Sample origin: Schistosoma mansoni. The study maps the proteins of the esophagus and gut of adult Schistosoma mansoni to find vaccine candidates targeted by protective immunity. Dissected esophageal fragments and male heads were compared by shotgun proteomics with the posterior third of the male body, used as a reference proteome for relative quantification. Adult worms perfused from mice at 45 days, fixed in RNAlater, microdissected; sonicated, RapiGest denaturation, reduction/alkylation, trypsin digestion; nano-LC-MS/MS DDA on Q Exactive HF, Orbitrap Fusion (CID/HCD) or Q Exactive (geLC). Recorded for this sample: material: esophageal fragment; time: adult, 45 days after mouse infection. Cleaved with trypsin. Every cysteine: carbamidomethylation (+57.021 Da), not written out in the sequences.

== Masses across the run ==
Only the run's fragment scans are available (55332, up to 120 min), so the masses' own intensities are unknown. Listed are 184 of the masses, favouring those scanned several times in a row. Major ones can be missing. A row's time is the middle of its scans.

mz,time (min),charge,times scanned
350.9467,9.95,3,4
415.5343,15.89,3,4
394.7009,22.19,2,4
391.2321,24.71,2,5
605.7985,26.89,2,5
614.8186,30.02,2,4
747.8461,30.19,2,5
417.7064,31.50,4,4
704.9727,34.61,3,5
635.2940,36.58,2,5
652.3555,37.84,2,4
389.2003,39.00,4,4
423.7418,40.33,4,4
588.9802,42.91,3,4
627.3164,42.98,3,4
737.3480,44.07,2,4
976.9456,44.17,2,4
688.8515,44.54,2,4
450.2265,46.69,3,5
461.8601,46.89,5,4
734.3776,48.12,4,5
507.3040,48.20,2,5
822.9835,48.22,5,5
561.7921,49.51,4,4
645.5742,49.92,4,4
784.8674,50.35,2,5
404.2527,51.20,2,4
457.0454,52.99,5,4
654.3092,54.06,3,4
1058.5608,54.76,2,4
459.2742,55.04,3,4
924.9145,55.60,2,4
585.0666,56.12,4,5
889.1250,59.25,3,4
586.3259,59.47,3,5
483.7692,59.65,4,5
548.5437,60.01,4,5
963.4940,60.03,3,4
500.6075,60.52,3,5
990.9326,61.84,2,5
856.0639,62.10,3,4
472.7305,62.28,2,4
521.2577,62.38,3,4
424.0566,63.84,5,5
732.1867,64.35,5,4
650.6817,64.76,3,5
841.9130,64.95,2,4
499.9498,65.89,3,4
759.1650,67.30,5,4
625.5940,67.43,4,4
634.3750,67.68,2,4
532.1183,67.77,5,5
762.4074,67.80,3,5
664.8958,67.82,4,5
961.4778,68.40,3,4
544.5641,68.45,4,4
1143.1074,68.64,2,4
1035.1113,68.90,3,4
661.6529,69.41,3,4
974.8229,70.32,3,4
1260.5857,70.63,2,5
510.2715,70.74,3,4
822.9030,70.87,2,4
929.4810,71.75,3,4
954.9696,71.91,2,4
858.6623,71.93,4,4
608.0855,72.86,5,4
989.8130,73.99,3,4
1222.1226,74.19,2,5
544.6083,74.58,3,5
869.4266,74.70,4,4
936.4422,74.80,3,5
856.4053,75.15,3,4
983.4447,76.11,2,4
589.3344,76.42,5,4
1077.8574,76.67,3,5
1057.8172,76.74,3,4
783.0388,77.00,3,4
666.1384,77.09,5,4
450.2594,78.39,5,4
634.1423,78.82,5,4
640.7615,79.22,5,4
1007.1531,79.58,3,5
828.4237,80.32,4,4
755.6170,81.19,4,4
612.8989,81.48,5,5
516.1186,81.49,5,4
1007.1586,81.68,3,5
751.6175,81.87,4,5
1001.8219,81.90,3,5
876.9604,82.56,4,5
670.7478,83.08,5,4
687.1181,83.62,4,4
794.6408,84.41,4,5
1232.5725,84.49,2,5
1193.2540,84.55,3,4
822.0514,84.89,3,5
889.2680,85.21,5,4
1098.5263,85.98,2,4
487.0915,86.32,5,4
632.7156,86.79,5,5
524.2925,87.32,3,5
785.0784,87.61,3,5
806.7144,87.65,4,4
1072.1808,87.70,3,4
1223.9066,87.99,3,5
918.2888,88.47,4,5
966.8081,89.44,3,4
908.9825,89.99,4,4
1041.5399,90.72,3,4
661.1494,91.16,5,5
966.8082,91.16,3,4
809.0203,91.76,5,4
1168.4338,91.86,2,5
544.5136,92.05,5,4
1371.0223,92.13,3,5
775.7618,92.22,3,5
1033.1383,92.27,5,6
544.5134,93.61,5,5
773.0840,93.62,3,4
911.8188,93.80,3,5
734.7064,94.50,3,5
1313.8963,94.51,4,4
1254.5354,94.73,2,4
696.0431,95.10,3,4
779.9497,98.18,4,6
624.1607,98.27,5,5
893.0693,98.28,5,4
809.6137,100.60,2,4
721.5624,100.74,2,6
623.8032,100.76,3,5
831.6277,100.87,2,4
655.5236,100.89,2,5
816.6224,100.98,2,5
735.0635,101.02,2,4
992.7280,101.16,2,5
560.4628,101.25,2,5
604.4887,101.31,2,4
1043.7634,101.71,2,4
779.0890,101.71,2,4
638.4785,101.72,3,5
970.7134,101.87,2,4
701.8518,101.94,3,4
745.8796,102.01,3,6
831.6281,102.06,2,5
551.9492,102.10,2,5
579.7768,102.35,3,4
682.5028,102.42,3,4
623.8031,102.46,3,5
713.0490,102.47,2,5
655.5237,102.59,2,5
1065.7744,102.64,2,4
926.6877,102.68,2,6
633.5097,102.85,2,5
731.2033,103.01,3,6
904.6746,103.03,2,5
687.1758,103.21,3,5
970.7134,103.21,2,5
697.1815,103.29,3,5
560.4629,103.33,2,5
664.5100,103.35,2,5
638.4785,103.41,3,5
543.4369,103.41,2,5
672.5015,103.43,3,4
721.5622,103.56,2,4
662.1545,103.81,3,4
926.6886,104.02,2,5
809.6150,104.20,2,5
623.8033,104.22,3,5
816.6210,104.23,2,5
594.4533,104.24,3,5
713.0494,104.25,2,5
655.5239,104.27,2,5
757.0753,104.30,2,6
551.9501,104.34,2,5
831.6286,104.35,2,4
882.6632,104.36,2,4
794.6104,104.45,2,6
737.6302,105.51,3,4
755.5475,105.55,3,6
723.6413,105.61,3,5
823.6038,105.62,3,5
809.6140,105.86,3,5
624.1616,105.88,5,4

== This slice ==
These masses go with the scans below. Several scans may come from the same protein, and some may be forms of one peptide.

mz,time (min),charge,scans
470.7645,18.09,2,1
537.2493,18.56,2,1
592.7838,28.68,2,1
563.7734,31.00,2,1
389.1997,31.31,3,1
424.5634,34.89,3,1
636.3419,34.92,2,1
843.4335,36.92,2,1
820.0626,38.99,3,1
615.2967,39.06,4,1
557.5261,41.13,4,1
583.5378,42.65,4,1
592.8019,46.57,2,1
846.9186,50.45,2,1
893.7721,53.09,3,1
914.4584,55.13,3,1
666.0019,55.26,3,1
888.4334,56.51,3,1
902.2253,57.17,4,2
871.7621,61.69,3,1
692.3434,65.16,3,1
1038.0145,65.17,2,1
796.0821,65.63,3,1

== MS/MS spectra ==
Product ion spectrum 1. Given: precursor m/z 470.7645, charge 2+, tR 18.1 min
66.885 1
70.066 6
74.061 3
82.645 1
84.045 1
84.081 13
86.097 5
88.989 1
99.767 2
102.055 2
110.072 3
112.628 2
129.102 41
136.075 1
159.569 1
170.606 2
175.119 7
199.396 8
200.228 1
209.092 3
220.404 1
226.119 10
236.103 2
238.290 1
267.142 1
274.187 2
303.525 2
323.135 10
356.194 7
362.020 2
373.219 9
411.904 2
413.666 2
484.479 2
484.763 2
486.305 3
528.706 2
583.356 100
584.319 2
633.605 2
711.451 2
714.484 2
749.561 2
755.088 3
Top candidate: DNKPLPTR 0.99
From: non-specific serine/threonine protein kinase (A0A5K4ELN3)
Fragment matches: 70.066 imm(P) | 74.061 imm(T) | 84.081 imm(K-NH3) | 86.097 imm(L/I) | 175.119 y1 | 356.194 y3-NH3 | 373.219 y3 | 486.305 y4 | 583.356 y5 | 711.451 y6

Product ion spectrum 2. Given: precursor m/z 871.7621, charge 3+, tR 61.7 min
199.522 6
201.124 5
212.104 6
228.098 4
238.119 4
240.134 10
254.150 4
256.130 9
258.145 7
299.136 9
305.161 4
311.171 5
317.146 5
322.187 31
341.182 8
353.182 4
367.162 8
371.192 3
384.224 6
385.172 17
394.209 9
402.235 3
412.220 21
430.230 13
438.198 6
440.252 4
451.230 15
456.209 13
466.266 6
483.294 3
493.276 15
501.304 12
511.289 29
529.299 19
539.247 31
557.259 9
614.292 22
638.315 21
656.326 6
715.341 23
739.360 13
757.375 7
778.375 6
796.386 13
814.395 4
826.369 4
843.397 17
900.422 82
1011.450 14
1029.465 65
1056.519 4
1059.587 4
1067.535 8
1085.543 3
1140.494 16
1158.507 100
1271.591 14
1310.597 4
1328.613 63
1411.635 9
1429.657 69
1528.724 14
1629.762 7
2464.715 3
Top candidate: ATGSLVPGTEATVTGIEEGQTYEFR 0.99
From: non-specific serine/threonine protein kinase (A0A5K4ELN3)
Fragment matches: 201.124 int SL | 212.104 b3-H2O | 238.119 int PGT-H2O | 240.134 int GSL-H2O | 254.150 int VPG | 256.130 int PGT | 258.145 int GSL | 299.136 b4-H2O | 305.161 y2-NH3 | 317.146 b4 | 322.187 y2 | 385.172 int PGTE | 402.235 a5 | 412.220 b5-H2O | 430.230 b5 | 451.230 y3 | 456.209 int PGTEA | 501.304 a6 | 511.289 b6-H2O | 529.299 b6 | 557.259 int PGTEAT | 614.292 y4 | 715.341 y5 | 814.395 y23+++ | 826.369 y6-NH3 | 843.397 y6 | 900.422 y7 | 1011.450 y8-H2O | 1029.465 y8 | 1067.535 b12-H2O | 1085.543 b12 | 1140.494 y9-H2O | 1158.507 y9 | 1271.591 y10 | 1310.597 y11-H2O | 1328.613 y11 | 1429.657 y12 | 1528.724 y13 | 1629.762 y14

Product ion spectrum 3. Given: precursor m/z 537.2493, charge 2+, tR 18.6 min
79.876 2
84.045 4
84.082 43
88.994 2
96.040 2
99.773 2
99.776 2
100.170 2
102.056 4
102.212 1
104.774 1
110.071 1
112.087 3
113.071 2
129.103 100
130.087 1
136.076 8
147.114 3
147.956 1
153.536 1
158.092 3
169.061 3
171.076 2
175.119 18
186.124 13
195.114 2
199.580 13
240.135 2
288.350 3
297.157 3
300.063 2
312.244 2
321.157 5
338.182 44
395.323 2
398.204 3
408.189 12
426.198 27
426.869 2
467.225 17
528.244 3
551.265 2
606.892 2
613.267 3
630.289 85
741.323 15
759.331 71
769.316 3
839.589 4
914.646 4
Top candidate: EGKEYEYR 0.99
From: non-specific serine/threonine protein kinase (A0A5K4ELN3)
Fragment matches: 84.045 imm(E-H2O) | 84.082 imm(K-NH3) | 102.056 a1 | 112.087 imm(R-NH3) | 136.076 imm(Y) | 158.092 y1-NH3 | 169.061 b2-H2O | 175.119 y1 | 186.124 int GK | 297.157 b3-H2O | 321.157 y2-NH3 | 338.182 y2 | 426.198 b4-H2O | 467.225 y3 | 528.244 precursor-H2O++ | 613.267 y4-NH3 | 630.289 y4 | 741.323 y5-H2O | 759.331 y5

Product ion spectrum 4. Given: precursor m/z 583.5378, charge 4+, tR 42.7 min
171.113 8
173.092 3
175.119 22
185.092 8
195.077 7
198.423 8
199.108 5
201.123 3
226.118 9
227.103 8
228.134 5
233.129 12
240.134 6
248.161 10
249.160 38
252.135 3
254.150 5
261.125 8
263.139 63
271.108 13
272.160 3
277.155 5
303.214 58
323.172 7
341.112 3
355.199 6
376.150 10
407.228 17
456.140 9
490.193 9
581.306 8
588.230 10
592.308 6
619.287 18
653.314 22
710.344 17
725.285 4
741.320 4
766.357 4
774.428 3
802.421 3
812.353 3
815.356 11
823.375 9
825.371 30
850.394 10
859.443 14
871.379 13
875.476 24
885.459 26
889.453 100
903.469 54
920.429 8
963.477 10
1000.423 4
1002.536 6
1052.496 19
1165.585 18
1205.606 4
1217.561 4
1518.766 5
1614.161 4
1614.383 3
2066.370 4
Top candidate: NPYDPPGAPEKLNIDEYDKR 0.99
From: non-specific serine/threonine protein kinase (A0A5K4ELN3)
Fragment matches: 175.119 y1 | 195.077 b2-NH3 | 226.118 int PGA | 252.135 int PPG | 303.214 y2 | 323.172 int PPGA | 355.199 int PEK | 376.150 int PYD | 490.193 b4 | 581.306 y4 | 710.344 y5 | 741.320 b7 | 812.353 b8 | 825.371 y6 | 1052.496 y8 | 1165.585 y9
Looks chimeric with: YLSNRPATPF/2 at m/z 583.30, with 263.139 y2 | 277.155 b2 | 802.421 b7 | 889.453 y8 | 903.469 b8 | 1002.536 y9

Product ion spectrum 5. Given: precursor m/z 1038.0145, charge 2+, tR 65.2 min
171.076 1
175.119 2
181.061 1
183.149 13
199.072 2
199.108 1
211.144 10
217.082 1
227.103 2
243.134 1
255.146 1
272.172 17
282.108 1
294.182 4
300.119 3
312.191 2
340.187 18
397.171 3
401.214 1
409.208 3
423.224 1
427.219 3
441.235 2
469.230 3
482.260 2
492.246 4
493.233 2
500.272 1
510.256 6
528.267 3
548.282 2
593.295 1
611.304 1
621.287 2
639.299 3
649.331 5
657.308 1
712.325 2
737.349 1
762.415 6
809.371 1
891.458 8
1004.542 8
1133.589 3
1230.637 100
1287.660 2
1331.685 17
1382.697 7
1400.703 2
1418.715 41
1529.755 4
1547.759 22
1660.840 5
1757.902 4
Top candidate: ESTPLESTPEIELTFEPR 0.99
From: non-specific serine/threonine protein kinase (A0A5K4ELN3)
Fragment matches: 175.119 y1 | 183.149 int PL-CO | 199.072 b2-H2O | 199.108 int TP | 211.144 int PL | 217.082 b2 | 227.103 int PE | 243.134 int LE | 255.146 y2-NH3 | 272.172 y2 | 294.182 int TPL-H2O | 300.119 b3-H2O | 312.191 int TPL | 340.187 int PLE | 397.171 b4-H2O | 401.214 y3 | 427.219 int PLES | 441.235 int TPLE | 469.230 int PEIE | 500.272 a5 | 510.256 b5-H2O | 528.267 b5 | 548.282 y4 | 639.299 b6-H2O | 649.331 y5 | 657.308 b6 | 762.415 y6 | 891.458 y7 | 1004.542 y8 | 1133.589 y9 | 1230.637 y10 | 1331.685 y11 | 1400.703 y12-H2O | 1418.715 y12 | 1529.755 y13-H2O | 1547.759 y13 | 1660.840 y14 | 1757.902 y15

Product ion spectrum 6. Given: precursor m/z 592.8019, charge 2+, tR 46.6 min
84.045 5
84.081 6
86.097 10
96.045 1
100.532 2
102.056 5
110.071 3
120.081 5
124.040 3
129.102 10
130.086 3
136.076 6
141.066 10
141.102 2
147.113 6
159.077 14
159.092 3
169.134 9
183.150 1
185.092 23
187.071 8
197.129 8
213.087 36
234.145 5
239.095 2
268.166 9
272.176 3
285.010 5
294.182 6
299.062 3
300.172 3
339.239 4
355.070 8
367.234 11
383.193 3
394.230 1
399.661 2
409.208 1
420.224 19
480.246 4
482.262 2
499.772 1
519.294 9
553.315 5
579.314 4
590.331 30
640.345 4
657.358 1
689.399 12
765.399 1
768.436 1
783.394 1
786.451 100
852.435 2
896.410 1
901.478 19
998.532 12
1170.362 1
Top candidate: GEPDPVAVWSK 0.99
From: non-specific serine/threonine protein kinase (A0A5K4ELN3)
Fragment matches: 84.045 imm(E-H2O) | 84.081 imm(K-NH3) | 102.056 imm(E) | 129.102 y1-H2O | 130.086 y1-NH3 | 147.113 y1 | 159.077 a2 | 159.092 imm(W) | 169.134 int PV-CO | 185.092 int PD-CO | 187.071 b2 | 197.129 int PV | 213.087 int PD | 234.145 y2 | 268.166 int PVA | 367.234 int PVAV | 383.193 int DPVA | 409.208 int PDPV | 420.224 y3 | 480.246 int PDPVA | 499.772 y9++ | 519.294 y4 | 553.315 int PVAVW | 579.314 int PDPVAV | 590.331 y5 | 640.345 int PVAVWS | 689.399 y6 | 768.436 y7-H2O | 786.451 y7 | 901.478 y8 | 998.532 y9

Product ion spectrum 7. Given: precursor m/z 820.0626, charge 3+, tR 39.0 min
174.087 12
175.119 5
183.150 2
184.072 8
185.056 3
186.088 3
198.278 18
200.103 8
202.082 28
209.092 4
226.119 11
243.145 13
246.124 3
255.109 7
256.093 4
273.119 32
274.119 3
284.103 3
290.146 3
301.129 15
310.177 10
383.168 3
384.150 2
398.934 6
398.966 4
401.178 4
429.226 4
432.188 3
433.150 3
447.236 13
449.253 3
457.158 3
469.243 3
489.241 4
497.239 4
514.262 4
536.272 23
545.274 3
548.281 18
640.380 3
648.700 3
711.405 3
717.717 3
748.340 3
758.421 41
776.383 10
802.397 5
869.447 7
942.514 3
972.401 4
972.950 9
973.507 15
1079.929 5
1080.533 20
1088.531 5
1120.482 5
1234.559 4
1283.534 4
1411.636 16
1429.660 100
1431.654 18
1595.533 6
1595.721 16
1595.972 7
Top candidate: NSAQLSWNKPEDDGGTPITHYK 0.99
From: non-specific serine/threonine protein kinase (A0A5K4ELN3)
Fragment matches: 174.087 a2 | 184.072 b2-H2O | 185.056 b2-NH3 | 200.103 int AQ | 202.082 b2 | 243.145 int NK | 246.124 int SW-CO | 255.109 b3-H2O | 256.093 b3-NH3 | 273.119 b3 | 274.119 int SW | 301.129 int WN | 310.177 y2 | 383.168 b4-H2O | 384.150 b4-NH3 | 401.178 b4 | 429.226 y3-H2O | 447.236 y3 | 449.253 int PITH | 457.158 int PEDD | 469.243 int NKPE | 497.239 b5-NH3 | 514.262 b5 | 548.281 y4 | 758.421 y6 | 972.950 y17++ | 973.507 y9 | 1088.531 y10 | 1411.636 y13-H2O | 1429.660 y13

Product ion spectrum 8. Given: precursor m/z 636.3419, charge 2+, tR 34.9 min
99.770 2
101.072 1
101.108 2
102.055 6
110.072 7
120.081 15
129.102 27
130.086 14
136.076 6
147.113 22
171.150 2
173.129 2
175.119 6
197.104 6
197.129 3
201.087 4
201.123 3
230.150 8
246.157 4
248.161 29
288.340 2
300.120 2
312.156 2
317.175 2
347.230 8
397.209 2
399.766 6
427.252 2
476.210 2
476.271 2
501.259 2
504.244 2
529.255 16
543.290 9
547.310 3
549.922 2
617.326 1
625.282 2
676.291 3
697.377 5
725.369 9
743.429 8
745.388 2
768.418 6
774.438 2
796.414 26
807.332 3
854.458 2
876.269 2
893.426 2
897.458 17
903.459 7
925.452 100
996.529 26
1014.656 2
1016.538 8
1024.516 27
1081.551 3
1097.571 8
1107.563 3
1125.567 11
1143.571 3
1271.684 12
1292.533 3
Top candidate: GRWEPVAEVTK 0.99
From: non-specific serine/threonine protein kinase (A0A5K4ELN3)
Fragment matches: 101.108 imm(K) | 102.055 imm(E) | 129.102 y1-H2O | 130.086 y1-NH3 | 147.113 y1 | 173.129 int VT-CO | 197.104 b2-NH3 | 197.129 int PV | 201.087 int AE | 201.123 int VT | 230.150 y2-H2O | 248.161 y2 | 347.230 y3 | 397.209 int EPVA | 476.271 y4 | 501.259 a4 | 504.244 b9-NH3++ | 529.255 b4 | 547.310 y5 | 697.377 a6 | 725.369 b6 | 743.429 y7 | 768.418 a7 | 796.414 b7 | 854.458 y8-H2O | 897.458 a8 | 925.452 b8 | 996.529 a9 | 1024.516 b9 | 1097.571 a10 | 1107.563 b10-H2O | 1125.567 b10
Looks chimeric with: QQLSAQLEEAR/2 at m/z 636.83, with 175.119 y1 | 246.157 y2 | 617.326 y5 | 745.388 y6 | 903.459 y8 | 1016.538 y9

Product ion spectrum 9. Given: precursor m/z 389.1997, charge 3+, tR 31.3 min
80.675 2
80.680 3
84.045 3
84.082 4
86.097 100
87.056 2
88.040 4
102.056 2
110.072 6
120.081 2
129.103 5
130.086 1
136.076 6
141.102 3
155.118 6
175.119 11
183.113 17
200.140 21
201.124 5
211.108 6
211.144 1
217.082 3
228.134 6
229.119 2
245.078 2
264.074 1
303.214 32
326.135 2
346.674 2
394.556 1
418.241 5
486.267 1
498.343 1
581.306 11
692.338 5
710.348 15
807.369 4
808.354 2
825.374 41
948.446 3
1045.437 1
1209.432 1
Against scan 4, the neutral mass is about 1165.54 Da lighter. The peaks in common include scan 4's y1, y2, y4, y5 and y6.
Top candidate: LNIDEYDKR 0.99
From: non-specific serine/threonine protein kinase (A0A5K4ELN3)
Fragment matches: 84.045 imm(E-H2O) | 84.082 imm(K-NH3) | 86.097 imm(L/I) | 87.056 imm(N) | 88.040 imm(D) | 102.056 imm(E) | 136.076 imm(Y) | 175.119 y1 | 200.140 a2 | 201.124 int ID-CO | 211.108 b2-NH3 | 217.082 int DE-CO | 228.134 b2 | 229.119 int ID | 245.078 int DE | 303.214 y2 | 346.674 y5-H2O++ | 418.241 y3 | 581.306 y4 | 692.338 y5-H2O | 710.348 y5 | 807.369 y6-H2O | 808.354 y6-NH3 | 825.374 y6

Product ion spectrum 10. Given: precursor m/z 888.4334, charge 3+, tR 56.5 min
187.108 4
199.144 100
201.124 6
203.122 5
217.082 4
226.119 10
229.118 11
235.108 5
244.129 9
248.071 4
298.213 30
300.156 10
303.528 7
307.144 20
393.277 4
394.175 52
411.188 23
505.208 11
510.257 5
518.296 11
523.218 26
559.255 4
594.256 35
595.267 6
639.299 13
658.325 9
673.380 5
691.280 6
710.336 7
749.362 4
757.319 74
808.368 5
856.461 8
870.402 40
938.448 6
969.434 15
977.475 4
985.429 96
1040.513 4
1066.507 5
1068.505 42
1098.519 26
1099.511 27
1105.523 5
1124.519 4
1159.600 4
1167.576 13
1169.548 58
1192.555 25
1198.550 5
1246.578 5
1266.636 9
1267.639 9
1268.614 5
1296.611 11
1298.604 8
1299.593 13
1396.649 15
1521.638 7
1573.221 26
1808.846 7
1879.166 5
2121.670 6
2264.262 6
Top candidate: VVVMDKPSPPTDVEAIDIYAESCK 0.99
From: non-specific serine/threonine protein kinase (A0A5K4ELN3)
Fragment matches: 199.144 b2 | 201.124 int VE-CO | 217.082 int TD | 229.118 int VE | 235.108 int YA | 244.129 int DK | 248.071 int SC | 298.213 b3 | 300.156 int VEA | 307.144 y2 | 394.175 y3 | 411.188 int PPTD | 505.208 y4-H2O | 510.257 int PPTDV | 523.218 y4 | 594.256 y5 | 639.299 int PPTDVE | 757.319 y6 | 856.461 b8 | 870.402 y7 | 985.429 y8 | 1098.519 y9 | 1169.548 y10 | 1266.636 b12 | 1267.639 b12 iso1 | 1298.604 y11

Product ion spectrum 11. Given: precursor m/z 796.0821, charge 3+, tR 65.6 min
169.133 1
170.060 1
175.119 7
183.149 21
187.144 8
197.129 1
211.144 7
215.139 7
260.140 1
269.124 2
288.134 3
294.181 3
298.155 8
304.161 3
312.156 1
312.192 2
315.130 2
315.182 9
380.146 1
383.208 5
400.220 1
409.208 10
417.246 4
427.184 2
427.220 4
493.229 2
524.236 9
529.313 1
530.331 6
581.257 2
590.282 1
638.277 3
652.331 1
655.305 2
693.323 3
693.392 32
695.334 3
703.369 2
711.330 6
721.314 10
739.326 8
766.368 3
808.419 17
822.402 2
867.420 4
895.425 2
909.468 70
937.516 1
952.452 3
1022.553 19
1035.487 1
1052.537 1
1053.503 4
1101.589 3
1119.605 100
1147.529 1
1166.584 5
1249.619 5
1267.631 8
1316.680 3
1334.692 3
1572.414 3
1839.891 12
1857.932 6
Top candidate: ITWKPPVDDGGTPITDYLIER 0.99
From: non-specific serine/threonine protein kinase (A0A5K4ELN3)
Fragment matches: 175.119 y1 | 183.149 int PI-CO | 187.144 a2 | 197.129 b2-H2O | 211.144 int PI | 215.139 b2 | 260.140 int TW-CO | 288.134 int TW | 294.181 int PPV | 304.161 y2 | 312.156 int PVD | 312.192 int TPI | 315.182 int WK | 380.146 int TDY | 383.208 b3-H2O | 400.220 y3-NH3 | 409.208 int PPVD | 417.246 y3 | 427.184 int PVDD | 427.220 int PITD | 493.229 int ITDY | 524.236 int PPVDD | 529.313 b4 | 530.331 y4 | 581.257 int PPVDDG | 590.282 int PITDY | 693.392 y5 | 703.369 int PITDYL | 808.419 y6 | 909.468 y7 | 937.516 b8 | 1022.553 y8 | 1052.537 b9 | 1101.589 y9-H2O | 1119.605 y9 | 1166.584 b11 | 1249.619 b12-H2O | 1267.631 b12 | 1316.680 y12-H2O | 1334.692 y12 | 1839.891 b17-NH3 | 1857.932 y17

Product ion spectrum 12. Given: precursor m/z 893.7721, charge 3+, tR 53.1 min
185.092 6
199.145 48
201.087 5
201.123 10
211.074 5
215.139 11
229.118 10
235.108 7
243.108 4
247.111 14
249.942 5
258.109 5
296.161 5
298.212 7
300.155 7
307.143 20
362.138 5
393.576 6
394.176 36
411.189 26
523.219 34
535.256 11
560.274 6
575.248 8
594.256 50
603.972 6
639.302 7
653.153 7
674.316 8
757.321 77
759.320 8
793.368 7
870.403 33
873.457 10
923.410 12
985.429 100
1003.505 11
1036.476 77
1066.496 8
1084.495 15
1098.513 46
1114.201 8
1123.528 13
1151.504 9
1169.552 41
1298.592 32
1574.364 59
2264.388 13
Against scan 10, this peptide measures about 16.02 Da heavier. Shared peaks include that scan's y4, y5, y6, y7, y8, y9, y10 and y11.
Top candidate: VVVM[Oxidation]DKPSPPTDVEAIDIYAESCK 0.99
From: non-specific serine/threonine protein kinase (A0A5K4ELN3)
Fragment matches: 185.092 int PS | 199.145 b2 | 201.087 int EA | 201.123 int VE-CO | 229.118 int VE | 235.108 int YA | 247.111 int VM[Oxidation] | 296.161 int PPT | 298.212 b3 | 300.155 int VEA | 307.143 y2 | 362.138 int VM[Oxidation]D | 394.176 y3 | 411.189 int PPTD | 523.219 y4 | 560.274 b5 | 594.256 y5 | 639.302 int PPTDVE | 757.321 y6 | 870.403 y7 | 985.429 y8 | 1098.513 y9 | 1169.552 y10 | 1298.592 y11

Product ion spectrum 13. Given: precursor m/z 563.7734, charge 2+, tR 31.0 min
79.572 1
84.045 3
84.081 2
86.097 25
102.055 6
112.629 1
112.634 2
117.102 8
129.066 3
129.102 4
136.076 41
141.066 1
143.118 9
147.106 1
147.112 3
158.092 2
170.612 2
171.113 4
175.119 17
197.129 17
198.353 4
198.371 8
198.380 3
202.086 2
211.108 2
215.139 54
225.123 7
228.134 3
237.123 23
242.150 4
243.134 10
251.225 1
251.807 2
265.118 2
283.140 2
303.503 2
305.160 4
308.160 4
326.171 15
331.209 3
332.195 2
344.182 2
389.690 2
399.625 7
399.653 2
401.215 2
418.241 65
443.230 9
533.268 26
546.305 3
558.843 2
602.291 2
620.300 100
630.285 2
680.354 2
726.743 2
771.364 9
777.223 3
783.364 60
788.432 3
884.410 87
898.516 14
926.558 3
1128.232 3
Top candidate: ELTYSDSGVR 0.99
From: non-specific serine/threonine protein kinase (A0A5K4ELN3)
Fragment matches: 84.045 imm(E-H2O) | 86.097 imm(L/I) | 102.055 a1 | 136.076 imm(Y) | 158.092 y1-NH3 | 175.119 y1 | 215.139 a2 | 225.123 b2-H2O | 237.123 int TY-CO | 243.134 b2 | 265.118 int TY | 326.171 b3-H2O | 331.209 y3 | 344.182 b3 | 401.215 y4-NH3 | 418.241 y4 | 533.268 y5 | 602.291 y6-H2O | 620.300 y6 | 783.364 y7 | 884.410 y8

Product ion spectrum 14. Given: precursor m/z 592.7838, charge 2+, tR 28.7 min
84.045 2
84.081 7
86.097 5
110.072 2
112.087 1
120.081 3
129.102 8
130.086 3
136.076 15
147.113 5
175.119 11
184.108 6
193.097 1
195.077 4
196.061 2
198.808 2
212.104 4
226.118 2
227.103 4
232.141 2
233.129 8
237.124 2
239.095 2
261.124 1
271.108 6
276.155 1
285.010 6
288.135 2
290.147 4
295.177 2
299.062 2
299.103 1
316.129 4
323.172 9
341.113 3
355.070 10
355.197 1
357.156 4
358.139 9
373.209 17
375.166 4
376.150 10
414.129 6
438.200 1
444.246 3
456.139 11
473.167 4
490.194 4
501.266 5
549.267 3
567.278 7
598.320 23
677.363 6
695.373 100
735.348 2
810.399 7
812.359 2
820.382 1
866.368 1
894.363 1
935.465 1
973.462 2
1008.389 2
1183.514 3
Top candidate: NPYDPPGAPEK 0.99
From: non-specific serine/threonine protein kinase (A0A5K4ELN3)
Fragment matches: 84.045 imm(E-H2O) | 84.081 imm(K-NH3) | 129.102 y1-H2O | 130.086 y1-NH3 | 136.076 imm(Y) | 147.113 y1 | 184.108 a2 | 195.077 b2-NH3 | 212.104 b2 | 226.118 int PGA | 227.103 int PE | 233.129 int PY-CO | 261.124 int PY | 276.155 y2 | 323.172 int PPGA | 355.197 y3-H2O | 357.156 b3-H2O | 358.139 b3-NH3 | 373.209 y3 | 375.166 b3 | 376.150 int PYD | 444.246 y4 | 473.167 b4-NH3 | 490.194 b4 | 501.266 y5 | 549.267 int PPGAPE | 598.320 y6 | 677.363 y7-H2O | 695.373 y7 | 810.399 y8 | 812.359 b8 | 973.462 y9

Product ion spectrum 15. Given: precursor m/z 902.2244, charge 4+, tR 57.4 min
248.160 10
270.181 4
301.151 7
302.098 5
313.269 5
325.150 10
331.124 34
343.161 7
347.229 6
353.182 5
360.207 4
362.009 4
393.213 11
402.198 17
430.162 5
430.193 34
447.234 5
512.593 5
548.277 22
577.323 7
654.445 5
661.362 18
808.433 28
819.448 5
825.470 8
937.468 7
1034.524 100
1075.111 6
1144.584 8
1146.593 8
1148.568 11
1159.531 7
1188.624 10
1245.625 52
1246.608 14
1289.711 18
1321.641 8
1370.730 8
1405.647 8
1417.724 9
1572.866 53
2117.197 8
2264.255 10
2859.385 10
Top candidate: VSNEVGEDQASIEVVALGKPSRPVPPMEITEVTK 0.60
From: non-specific serine/threonine protein kinase (A0A5K4ELN3), if the peptide is right
Fragment matches: 248.160 y2 | 301.151 b3 | 347.229 y3 | 402.198 a4 | 430.193 b4 | 577.323 y5 | 819.448 y7 | 1075.111 y20++ | 1144.584 y10

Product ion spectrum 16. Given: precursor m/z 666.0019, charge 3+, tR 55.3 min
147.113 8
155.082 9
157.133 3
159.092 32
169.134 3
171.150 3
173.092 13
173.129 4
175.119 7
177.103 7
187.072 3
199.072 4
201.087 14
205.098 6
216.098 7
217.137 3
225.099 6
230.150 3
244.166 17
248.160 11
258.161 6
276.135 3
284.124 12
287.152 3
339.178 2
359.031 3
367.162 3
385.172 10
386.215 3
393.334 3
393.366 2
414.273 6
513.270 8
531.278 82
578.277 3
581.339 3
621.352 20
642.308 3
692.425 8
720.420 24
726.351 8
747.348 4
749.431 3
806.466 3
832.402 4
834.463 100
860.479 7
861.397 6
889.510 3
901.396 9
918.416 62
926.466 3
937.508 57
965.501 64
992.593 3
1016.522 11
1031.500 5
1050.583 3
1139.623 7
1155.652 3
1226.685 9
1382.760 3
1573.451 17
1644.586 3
Top candidate: FRVFAVNMIGNSEPGETK 0.99
From: non-specific serine/threonine protein kinase (A0A5K4ELN3)
Fragment matches: 147.113 y1 | 155.082 int PG | 187.072 int GE | 230.150 y2-H2O | 248.160 y2 | 284.124 int EPG | 287.152 b2-NH3 | 385.172 int PGET | 386.215 b3-NH3 | 513.270 y5-H2O | 531.278 y5 | 621.352 b5 | 642.308 y6-H2O | 692.425 a6 | 720.420 b6 | 747.348 y7 | 806.466 a7 | 834.463 b7 | 861.397 y8 | 901.396 y9-NH3 | 918.416 y9 | 937.508 a8 | 965.501 b8 | 1031.500 y10

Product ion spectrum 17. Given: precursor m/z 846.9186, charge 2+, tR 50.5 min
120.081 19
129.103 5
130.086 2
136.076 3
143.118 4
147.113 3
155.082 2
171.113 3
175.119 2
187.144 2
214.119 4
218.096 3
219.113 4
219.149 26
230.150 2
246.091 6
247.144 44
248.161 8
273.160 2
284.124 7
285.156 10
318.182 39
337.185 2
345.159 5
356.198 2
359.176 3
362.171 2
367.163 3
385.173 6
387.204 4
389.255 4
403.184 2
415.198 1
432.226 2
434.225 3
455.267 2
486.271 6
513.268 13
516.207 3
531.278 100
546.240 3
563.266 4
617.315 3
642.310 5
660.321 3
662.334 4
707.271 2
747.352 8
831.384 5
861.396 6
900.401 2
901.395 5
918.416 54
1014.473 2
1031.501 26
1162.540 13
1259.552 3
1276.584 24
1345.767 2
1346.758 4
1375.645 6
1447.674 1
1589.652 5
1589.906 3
Relative to scan 16, this peptide measures about 303.16 Da lighter. Shared peaks include that scan's y1, y2, y5, y7, y8, y9 and y10. Shifted by that mass: that scan's b5 to 318.182 (b3 here), b8 to 662.334 (b6 here).
Top candidate: VFAVNMIGNSEPGETK 0.99
From: non-specific serine/threonine protein kinase (A0A5K4ELN3)
Fragment matches: 120.081 imm(F) | 129.103 y1-H2O | 130.086 y1-NH3 | 143.118 int AV-CO | 147.113 y1 | 155.082 int PG | 171.113 int AV | 214.119 int VN | 218.096 int NM-CO | 219.113 int FA | 219.149 a2 | 230.150 y2-H2O | 246.091 int NM | 247.144 b2 | 248.161 y2 | 284.124 int EPG | 285.156 int AVN | 318.182 b3 | 345.159 int VNM | 359.176 int NMI | 385.173 int PGET | 432.226 int FAVN | 434.225 y4 | 513.268 y5-H2O | 531.278 y5 | 642.310 y6-H2O | 660.321 y6 | 662.334 b6 | 747.352 y7 | 861.396 y8 | 900.401 y9-H2O | 901.395 y9-NH3 | 918.416 y9 | 1014.473 y10-NH3 | 1031.501 y10 | 1259.552 y12-NH3 | 1276.584 y12 | 1375.645 y13

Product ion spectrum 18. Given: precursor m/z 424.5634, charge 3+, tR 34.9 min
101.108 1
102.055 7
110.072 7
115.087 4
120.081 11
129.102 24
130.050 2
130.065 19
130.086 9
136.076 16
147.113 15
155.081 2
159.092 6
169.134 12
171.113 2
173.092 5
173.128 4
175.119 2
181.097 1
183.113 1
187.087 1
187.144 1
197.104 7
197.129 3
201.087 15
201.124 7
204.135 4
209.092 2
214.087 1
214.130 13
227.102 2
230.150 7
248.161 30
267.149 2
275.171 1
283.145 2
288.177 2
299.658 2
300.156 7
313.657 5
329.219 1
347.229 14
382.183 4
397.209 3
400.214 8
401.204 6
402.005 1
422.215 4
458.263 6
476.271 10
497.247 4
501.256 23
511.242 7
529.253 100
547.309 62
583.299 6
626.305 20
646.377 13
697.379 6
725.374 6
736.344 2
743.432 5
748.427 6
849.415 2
Same neutral mass as scan 8, at another charge and at about the same time. Shared peaks include scan 8's b4, b6, y1, y2, y3, y4, y5 and y7.
Top candidate: GRWEPVAEVTK 0.99
From: non-specific serine/threonine protein kinase (A0A5K4ELN3)
Fragment matches: 101.108 imm(K) | 102.055 imm(E) | 129.102 y1-H2O | 130.086 y1-NH3 | 147.113 y1 | 159.092 imm(W) | 169.134 int PV-CO | 171.113 int VA | 173.092 int AE-CO | 173.128 int VT-CO | 183.113 int VT-H2O | 197.104 b2-NH3 | 197.129 int PV | 201.087 int AE | 201.124 int VT | 209.092 int EP-H2O | 214.130 b2 | 227.102 int EP | 230.150 y2-H2O | 248.161 y2 | 300.156 int VAE | 313.657 b5++ | 329.219 y3-H2O | 347.229 y3 | 397.209 int EPVA | 400.214 b3 | 401.204 int AEVT | 458.263 y4-H2O | 476.271 y4 | 501.256 a4 | 511.242 b4-H2O | 529.253 b4 | 547.309 y5 | 626.305 b5 | 646.377 y6 | 697.379 a6 | 725.374 b6 | 743.432 y7

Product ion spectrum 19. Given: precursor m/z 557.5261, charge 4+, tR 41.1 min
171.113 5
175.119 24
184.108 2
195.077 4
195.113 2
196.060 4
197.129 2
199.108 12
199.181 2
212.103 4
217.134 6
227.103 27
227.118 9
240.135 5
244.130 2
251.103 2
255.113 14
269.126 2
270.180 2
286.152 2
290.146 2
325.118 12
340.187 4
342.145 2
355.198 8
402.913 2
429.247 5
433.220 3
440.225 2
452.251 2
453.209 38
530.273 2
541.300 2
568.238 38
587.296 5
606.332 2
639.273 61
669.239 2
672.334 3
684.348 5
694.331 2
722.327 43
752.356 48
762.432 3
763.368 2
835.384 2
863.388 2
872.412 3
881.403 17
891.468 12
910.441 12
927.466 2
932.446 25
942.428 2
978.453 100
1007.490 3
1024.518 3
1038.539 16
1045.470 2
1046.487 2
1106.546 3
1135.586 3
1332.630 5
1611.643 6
Top candidate: NPFERPGPPEKPEIADYDR 0.99
From: non-specific serine/threonine protein kinase (A0A5K4ELN3)
Fragment matches: 175.119 y1 | 184.108 a2 | 195.077 b2-NH3 | 195.113 int PP | 199.108 int PE-CO | 212.103 b2 | 227.103 int PE | 286.152 int ER | 290.146 y2 | 340.187 int PEI | 342.145 b3-NH3 | 355.198 int PEK | 433.220 int FER | 440.225 int ERPG | 452.251 int PPEK | 453.209 y3 | 530.273 b14+++ | 568.238 y4 | 639.273 y5 | 684.348 int PFERPG | 752.356 y6 | 863.388 y7-H2O | 881.403 y7 | 978.453 y8 | 1106.546 y9

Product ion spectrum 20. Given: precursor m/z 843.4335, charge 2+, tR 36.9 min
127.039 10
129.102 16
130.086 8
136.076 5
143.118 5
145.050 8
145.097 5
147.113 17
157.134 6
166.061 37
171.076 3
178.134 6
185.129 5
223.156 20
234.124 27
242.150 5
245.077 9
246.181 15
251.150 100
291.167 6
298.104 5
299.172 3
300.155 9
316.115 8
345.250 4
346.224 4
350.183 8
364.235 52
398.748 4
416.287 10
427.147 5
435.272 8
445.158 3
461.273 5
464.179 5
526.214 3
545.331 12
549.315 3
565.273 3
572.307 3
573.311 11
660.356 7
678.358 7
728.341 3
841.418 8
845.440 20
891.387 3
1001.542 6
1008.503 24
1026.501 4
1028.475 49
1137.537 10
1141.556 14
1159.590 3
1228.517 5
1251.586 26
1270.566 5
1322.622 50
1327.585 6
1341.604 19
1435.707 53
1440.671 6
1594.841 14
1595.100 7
Top candidate: IHLANEYGQDEAVVK 0.99
From: non-specific serine/threonine protein kinase (A0A5K4ELN3)
Fragment matches: 129.102 y1-H2O | 130.086 y1-NH3 | 136.076 imm(Y) | 147.113 y1 | 157.134 int LA-CO | 185.129 int LA | 223.156 a2 | 245.077 int DE | 246.181 y2 | 251.150 b2 | 298.104 int DEA-H2O | 299.172 int LAN | 300.155 int EAV | 316.115 int DEA | 345.250 y3 | 346.224 b3-H2O | 364.235 b3 | 416.287 y4 | 435.272 b4 | 464.179 int NEYG | 545.331 y5 | 549.315 b5 | 660.356 y6 | 678.358 b6 | 841.418 b7 | 845.440 y8 | 1008.503 y9 | 1026.501 b9 | 1137.537 y10 | 1251.586 y11 | 1270.566 b11 | 1322.622 y12 | 1341.604 b12 | 1435.707 y13 | 1440.671 b13

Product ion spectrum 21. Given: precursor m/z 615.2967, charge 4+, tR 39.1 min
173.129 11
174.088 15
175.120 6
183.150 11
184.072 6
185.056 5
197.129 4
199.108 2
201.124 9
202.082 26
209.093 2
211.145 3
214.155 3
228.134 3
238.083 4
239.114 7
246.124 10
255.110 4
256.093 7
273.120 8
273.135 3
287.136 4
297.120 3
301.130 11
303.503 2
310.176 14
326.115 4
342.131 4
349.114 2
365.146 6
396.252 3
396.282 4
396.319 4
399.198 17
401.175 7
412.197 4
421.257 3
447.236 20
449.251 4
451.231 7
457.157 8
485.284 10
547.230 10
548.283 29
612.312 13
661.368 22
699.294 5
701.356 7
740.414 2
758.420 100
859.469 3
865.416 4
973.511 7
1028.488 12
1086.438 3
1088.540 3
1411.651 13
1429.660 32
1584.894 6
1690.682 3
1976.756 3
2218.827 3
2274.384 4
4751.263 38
Same neutral mass as scan 7, in a different charge state and at about the same time. The peaks in common include that scan's b4, y2, y3, y4, y6, y9, y10 and y13.
Top candidate: NSAQLSWNKPEDDGGTPITHYK 0.99
From: non-specific serine/threonine protein kinase (A0A5K4ELN3)
Fragment matches: 173.129 int LS-CO | 174.088 a2 | 183.150 int PI-CO | 184.072 b2-H2O | 185.056 b2-NH3 | 199.108 int TP | 201.124 int LS | 202.082 b2 | 211.145 int PI | 239.114 int TH | 255.110 b3-H2O | 256.093 b3-NH3 | 273.120 b3 | 273.135 int WN-CO | 287.136 int SAQ | 301.130 int WN | 310.176 y2 | 342.131 int PED | 401.175 b4 | 447.236 y3 | 449.251 int PITH | 457.157 int PEDD | 548.283 y4 | 612.312 int PITHY | 661.368 y5 | 740.414 y6-H2O | 758.420 y6 | 859.469 y7 | 973.511 y9 | 1088.540 y10 | 1411.651 y13-H2O | 1429.660 y13

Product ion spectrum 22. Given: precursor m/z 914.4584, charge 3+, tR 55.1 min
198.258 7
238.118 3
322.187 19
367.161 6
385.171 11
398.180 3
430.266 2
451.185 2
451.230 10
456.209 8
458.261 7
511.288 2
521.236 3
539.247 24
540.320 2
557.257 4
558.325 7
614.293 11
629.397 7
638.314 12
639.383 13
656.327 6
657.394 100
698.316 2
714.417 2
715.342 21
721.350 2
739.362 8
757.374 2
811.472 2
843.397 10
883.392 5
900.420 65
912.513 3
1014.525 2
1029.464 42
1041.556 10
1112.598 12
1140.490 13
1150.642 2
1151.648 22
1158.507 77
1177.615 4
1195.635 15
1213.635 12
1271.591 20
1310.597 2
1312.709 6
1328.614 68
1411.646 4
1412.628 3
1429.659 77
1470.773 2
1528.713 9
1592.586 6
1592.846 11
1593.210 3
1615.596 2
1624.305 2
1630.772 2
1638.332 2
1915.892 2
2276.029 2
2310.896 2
Against scan 2, this peptide measures about 128.09 Da heavier. Shared peaks include scan 2's y5, y6, y7, y8, y9, y10, y11 and y12. Moved by the same mass: scan 2's b5 to 558.325 (b6 here), b6 to 657.394 (b7 here), b12 to 1213.635 (b13 here).
Top candidate: KATGSLVPGTEATVTGIEEGQTYEFR 0.99
From: non-specific serine/threonine protein kinase (A0A5K4ELN3)
Fragment matches: 322.187 y2 | 385.171 int PGTE | 451.230 y3 | 456.209 int PGTEA | 557.257 int PGTEAT | 558.325 b6 | 614.293 y4 | 629.397 a7 | 639.383 b7-H2O | 657.394 b7 | 698.316 y5-NH3 | 715.342 y5 | 811.472 b9 | 843.397 y6 | 883.392 y7-NH3 | 900.420 y7 | 912.513 b10 | 1029.464 y8 | 1041.556 b11 | 1112.598 b12 | 1140.490 y9-H2O | 1158.507 y9 | 1195.635 b13-H2O | 1213.635 b13 | 1271.591 y10 | 1310.597 y11-H2O | 1312.709 b14 | 1328.614 y11 | 1411.646 y12-H2O | 1412.628 y12-NH3 | 1429.659 y12 | 1470.773 b16

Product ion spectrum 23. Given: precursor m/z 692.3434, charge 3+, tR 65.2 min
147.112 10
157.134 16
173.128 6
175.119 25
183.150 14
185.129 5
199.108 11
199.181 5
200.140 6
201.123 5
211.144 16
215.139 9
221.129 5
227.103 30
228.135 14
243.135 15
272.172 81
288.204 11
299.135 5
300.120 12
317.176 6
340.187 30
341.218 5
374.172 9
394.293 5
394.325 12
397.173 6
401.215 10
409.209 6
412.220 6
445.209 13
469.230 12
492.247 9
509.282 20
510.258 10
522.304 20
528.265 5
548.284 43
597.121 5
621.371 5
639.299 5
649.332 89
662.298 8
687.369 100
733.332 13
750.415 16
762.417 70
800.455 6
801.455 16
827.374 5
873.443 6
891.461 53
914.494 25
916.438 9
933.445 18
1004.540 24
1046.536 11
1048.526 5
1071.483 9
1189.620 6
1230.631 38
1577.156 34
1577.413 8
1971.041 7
The same neutral mass as scan 5, at another charge and at about the same time. The peaks in common include that scan's y2, y3, y4, y5, y6, y7, y8 and y10.
Top candidate: ESTPLESTPEIELTFEPR 0.99
From: non-specific serine/threonine protein kinase (A0A5K4ELN3)
Fragment matches: 175.119 y1 | 183.150 int PL-CO | 199.108 int TP | 211.144 int PL | 215.139 int LT | 227.103 int PE | 243.135 int LE | 272.172 y2 | 300.120 b3-H2O | 340.187 int PLE | 374.172 int FEP | 397.173 b4-H2O | 401.215 y3 | 469.230 int PEIE | 510.258 b5-H2O | 528.265 b5 | 548.284 y4 | 639.299 b6-H2O | 649.332 y5 | 762.417 y6 | 827.374 b8-H2O | 873.443 y7-H2O | 891.461 y7 | 1004.540 y8 | 1071.483 b10 | 1230.631 y10
Looks chimeric with: KCPFEAISIINLPSNLEK/3 at m/z 691.71, with 147.112 y1 | 662.298 b5 | 687.369 y6 | 733.332 b6 | 800.455 y7 | 914.494 y8 | 933.445 b8 | 1046.536 b9

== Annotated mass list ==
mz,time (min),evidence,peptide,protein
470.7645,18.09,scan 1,DNKPLPTR,non-specific serine/threonine protein kinase (A0A5K4ELN3)
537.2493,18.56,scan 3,EGKEYEYR,non-specific serine/threonine protein kinase (A0A5K4ELN3)
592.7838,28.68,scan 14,NPYDPPGAPEK,non-specific serine/threonine protein kinase (A0A5K4ELN3)
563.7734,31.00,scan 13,ELTYSDSGVR,non-specific serine/threonine protein kinase (A0A5K4ELN3)
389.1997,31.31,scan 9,LNIDEYDKR,non-specific serine/threonine protein kinase (A0A5K4ELN3)
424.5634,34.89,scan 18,GRWEPVAEVTK,non-specific serine/threonine protein kinase (A0A5K4ELN3)
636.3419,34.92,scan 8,GRWEPVAEVTK,non-specific serine/threonine protein kinase (A0A5K4ELN3)
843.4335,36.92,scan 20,IHLANEYGQDEAVVK,non-specific serine/threonine protein kinase (A0A5K4ELN3)
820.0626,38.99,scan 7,NSAQLSWNKPEDDGGTPITHYK,non-specific serine/threonine protein kinase (A0A5K4ELN3)
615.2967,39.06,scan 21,NSAQLSWNKPEDDGGTPITHYK,non-specific serine/threonine protein kinase (A0A5K4ELN3)
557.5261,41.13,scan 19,NPFERPGPPEKPEIADYDR,non-specific serine/threonine protein kinase (A0A5K4ELN3)
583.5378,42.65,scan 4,NPYDPPGAPEKLNIDEYDKR,non-specific serine/threonine protein kinase (A0A5K4ELN3)
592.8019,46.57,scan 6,GEPDPVAVWSK,non-specific serine/threonine protein kinase (A0A5K4ELN3)
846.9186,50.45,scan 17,VFAVNMIGNSEPGETK,non-specific serine/threonine protein kinase (A0A5K4ELN3)
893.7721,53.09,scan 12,VVVM[Oxidation]DKPSPPTDVEAIDIYAESCK,non-specific serine/threonine protein kinase (A0A5K4ELN3)
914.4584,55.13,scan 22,KATGSLVPGTEATVTGIEEGQTYEFR,non-specific serine/threonine protein kinase (A0A5K4ELN3)
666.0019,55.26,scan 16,FRVFAVNMIGNSEPGETK,non-specific serine/threonine protein kinase (A0A5K4ELN3)
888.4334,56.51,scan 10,VVVMDKPSPPTDVEAIDIYAESCK,non-specific serine/threonine protein kinase (A0A5K4ELN3)
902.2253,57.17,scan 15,VSNEVGEDQASIEVVALGKPSRPVPPMEITEVTK (uncertain),"non-specific serine/threonine protein kinase (A0A5K4ELN3), if the peptide is right"
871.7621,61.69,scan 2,ATGSLVPGTEATVTGIEEGQTYEFR,non-specific serine/threonine protein kinase (A0A5K4ELN3)
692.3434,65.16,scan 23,ESTPLESTPEIELTFEPR,non-specific serine/threonine protein kinase (A0A5K4ELN3)
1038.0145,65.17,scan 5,ESTPLESTPEIELTFEPR,non-specific serine/threonine protein kinase (A0A5K4ELN3)
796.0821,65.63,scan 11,ITWKPPVDDGGTPITDYLIER,non-specific serine/threonine protein kinase (A0A5K4ELN3)

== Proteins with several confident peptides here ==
- Scans 1, 2, 3, 4, 5, 6, 7, 8, 9, 10, 11, 12, 13, 14, 16, 17, 18, 19, 20, 21, 22 and 23: 18 peptides of non-specific serine/threonine protein kinase (A0A5K4ELN3). These scans cover residues 1282-1310, 1365-1386, 1395-1405, 1446-1464, 1507-1524, 1594-1601, 1628-1687, 1719-1736, 1743-1762 and 1795-1820 of its 6393 residues. Scan 15 may belong here too.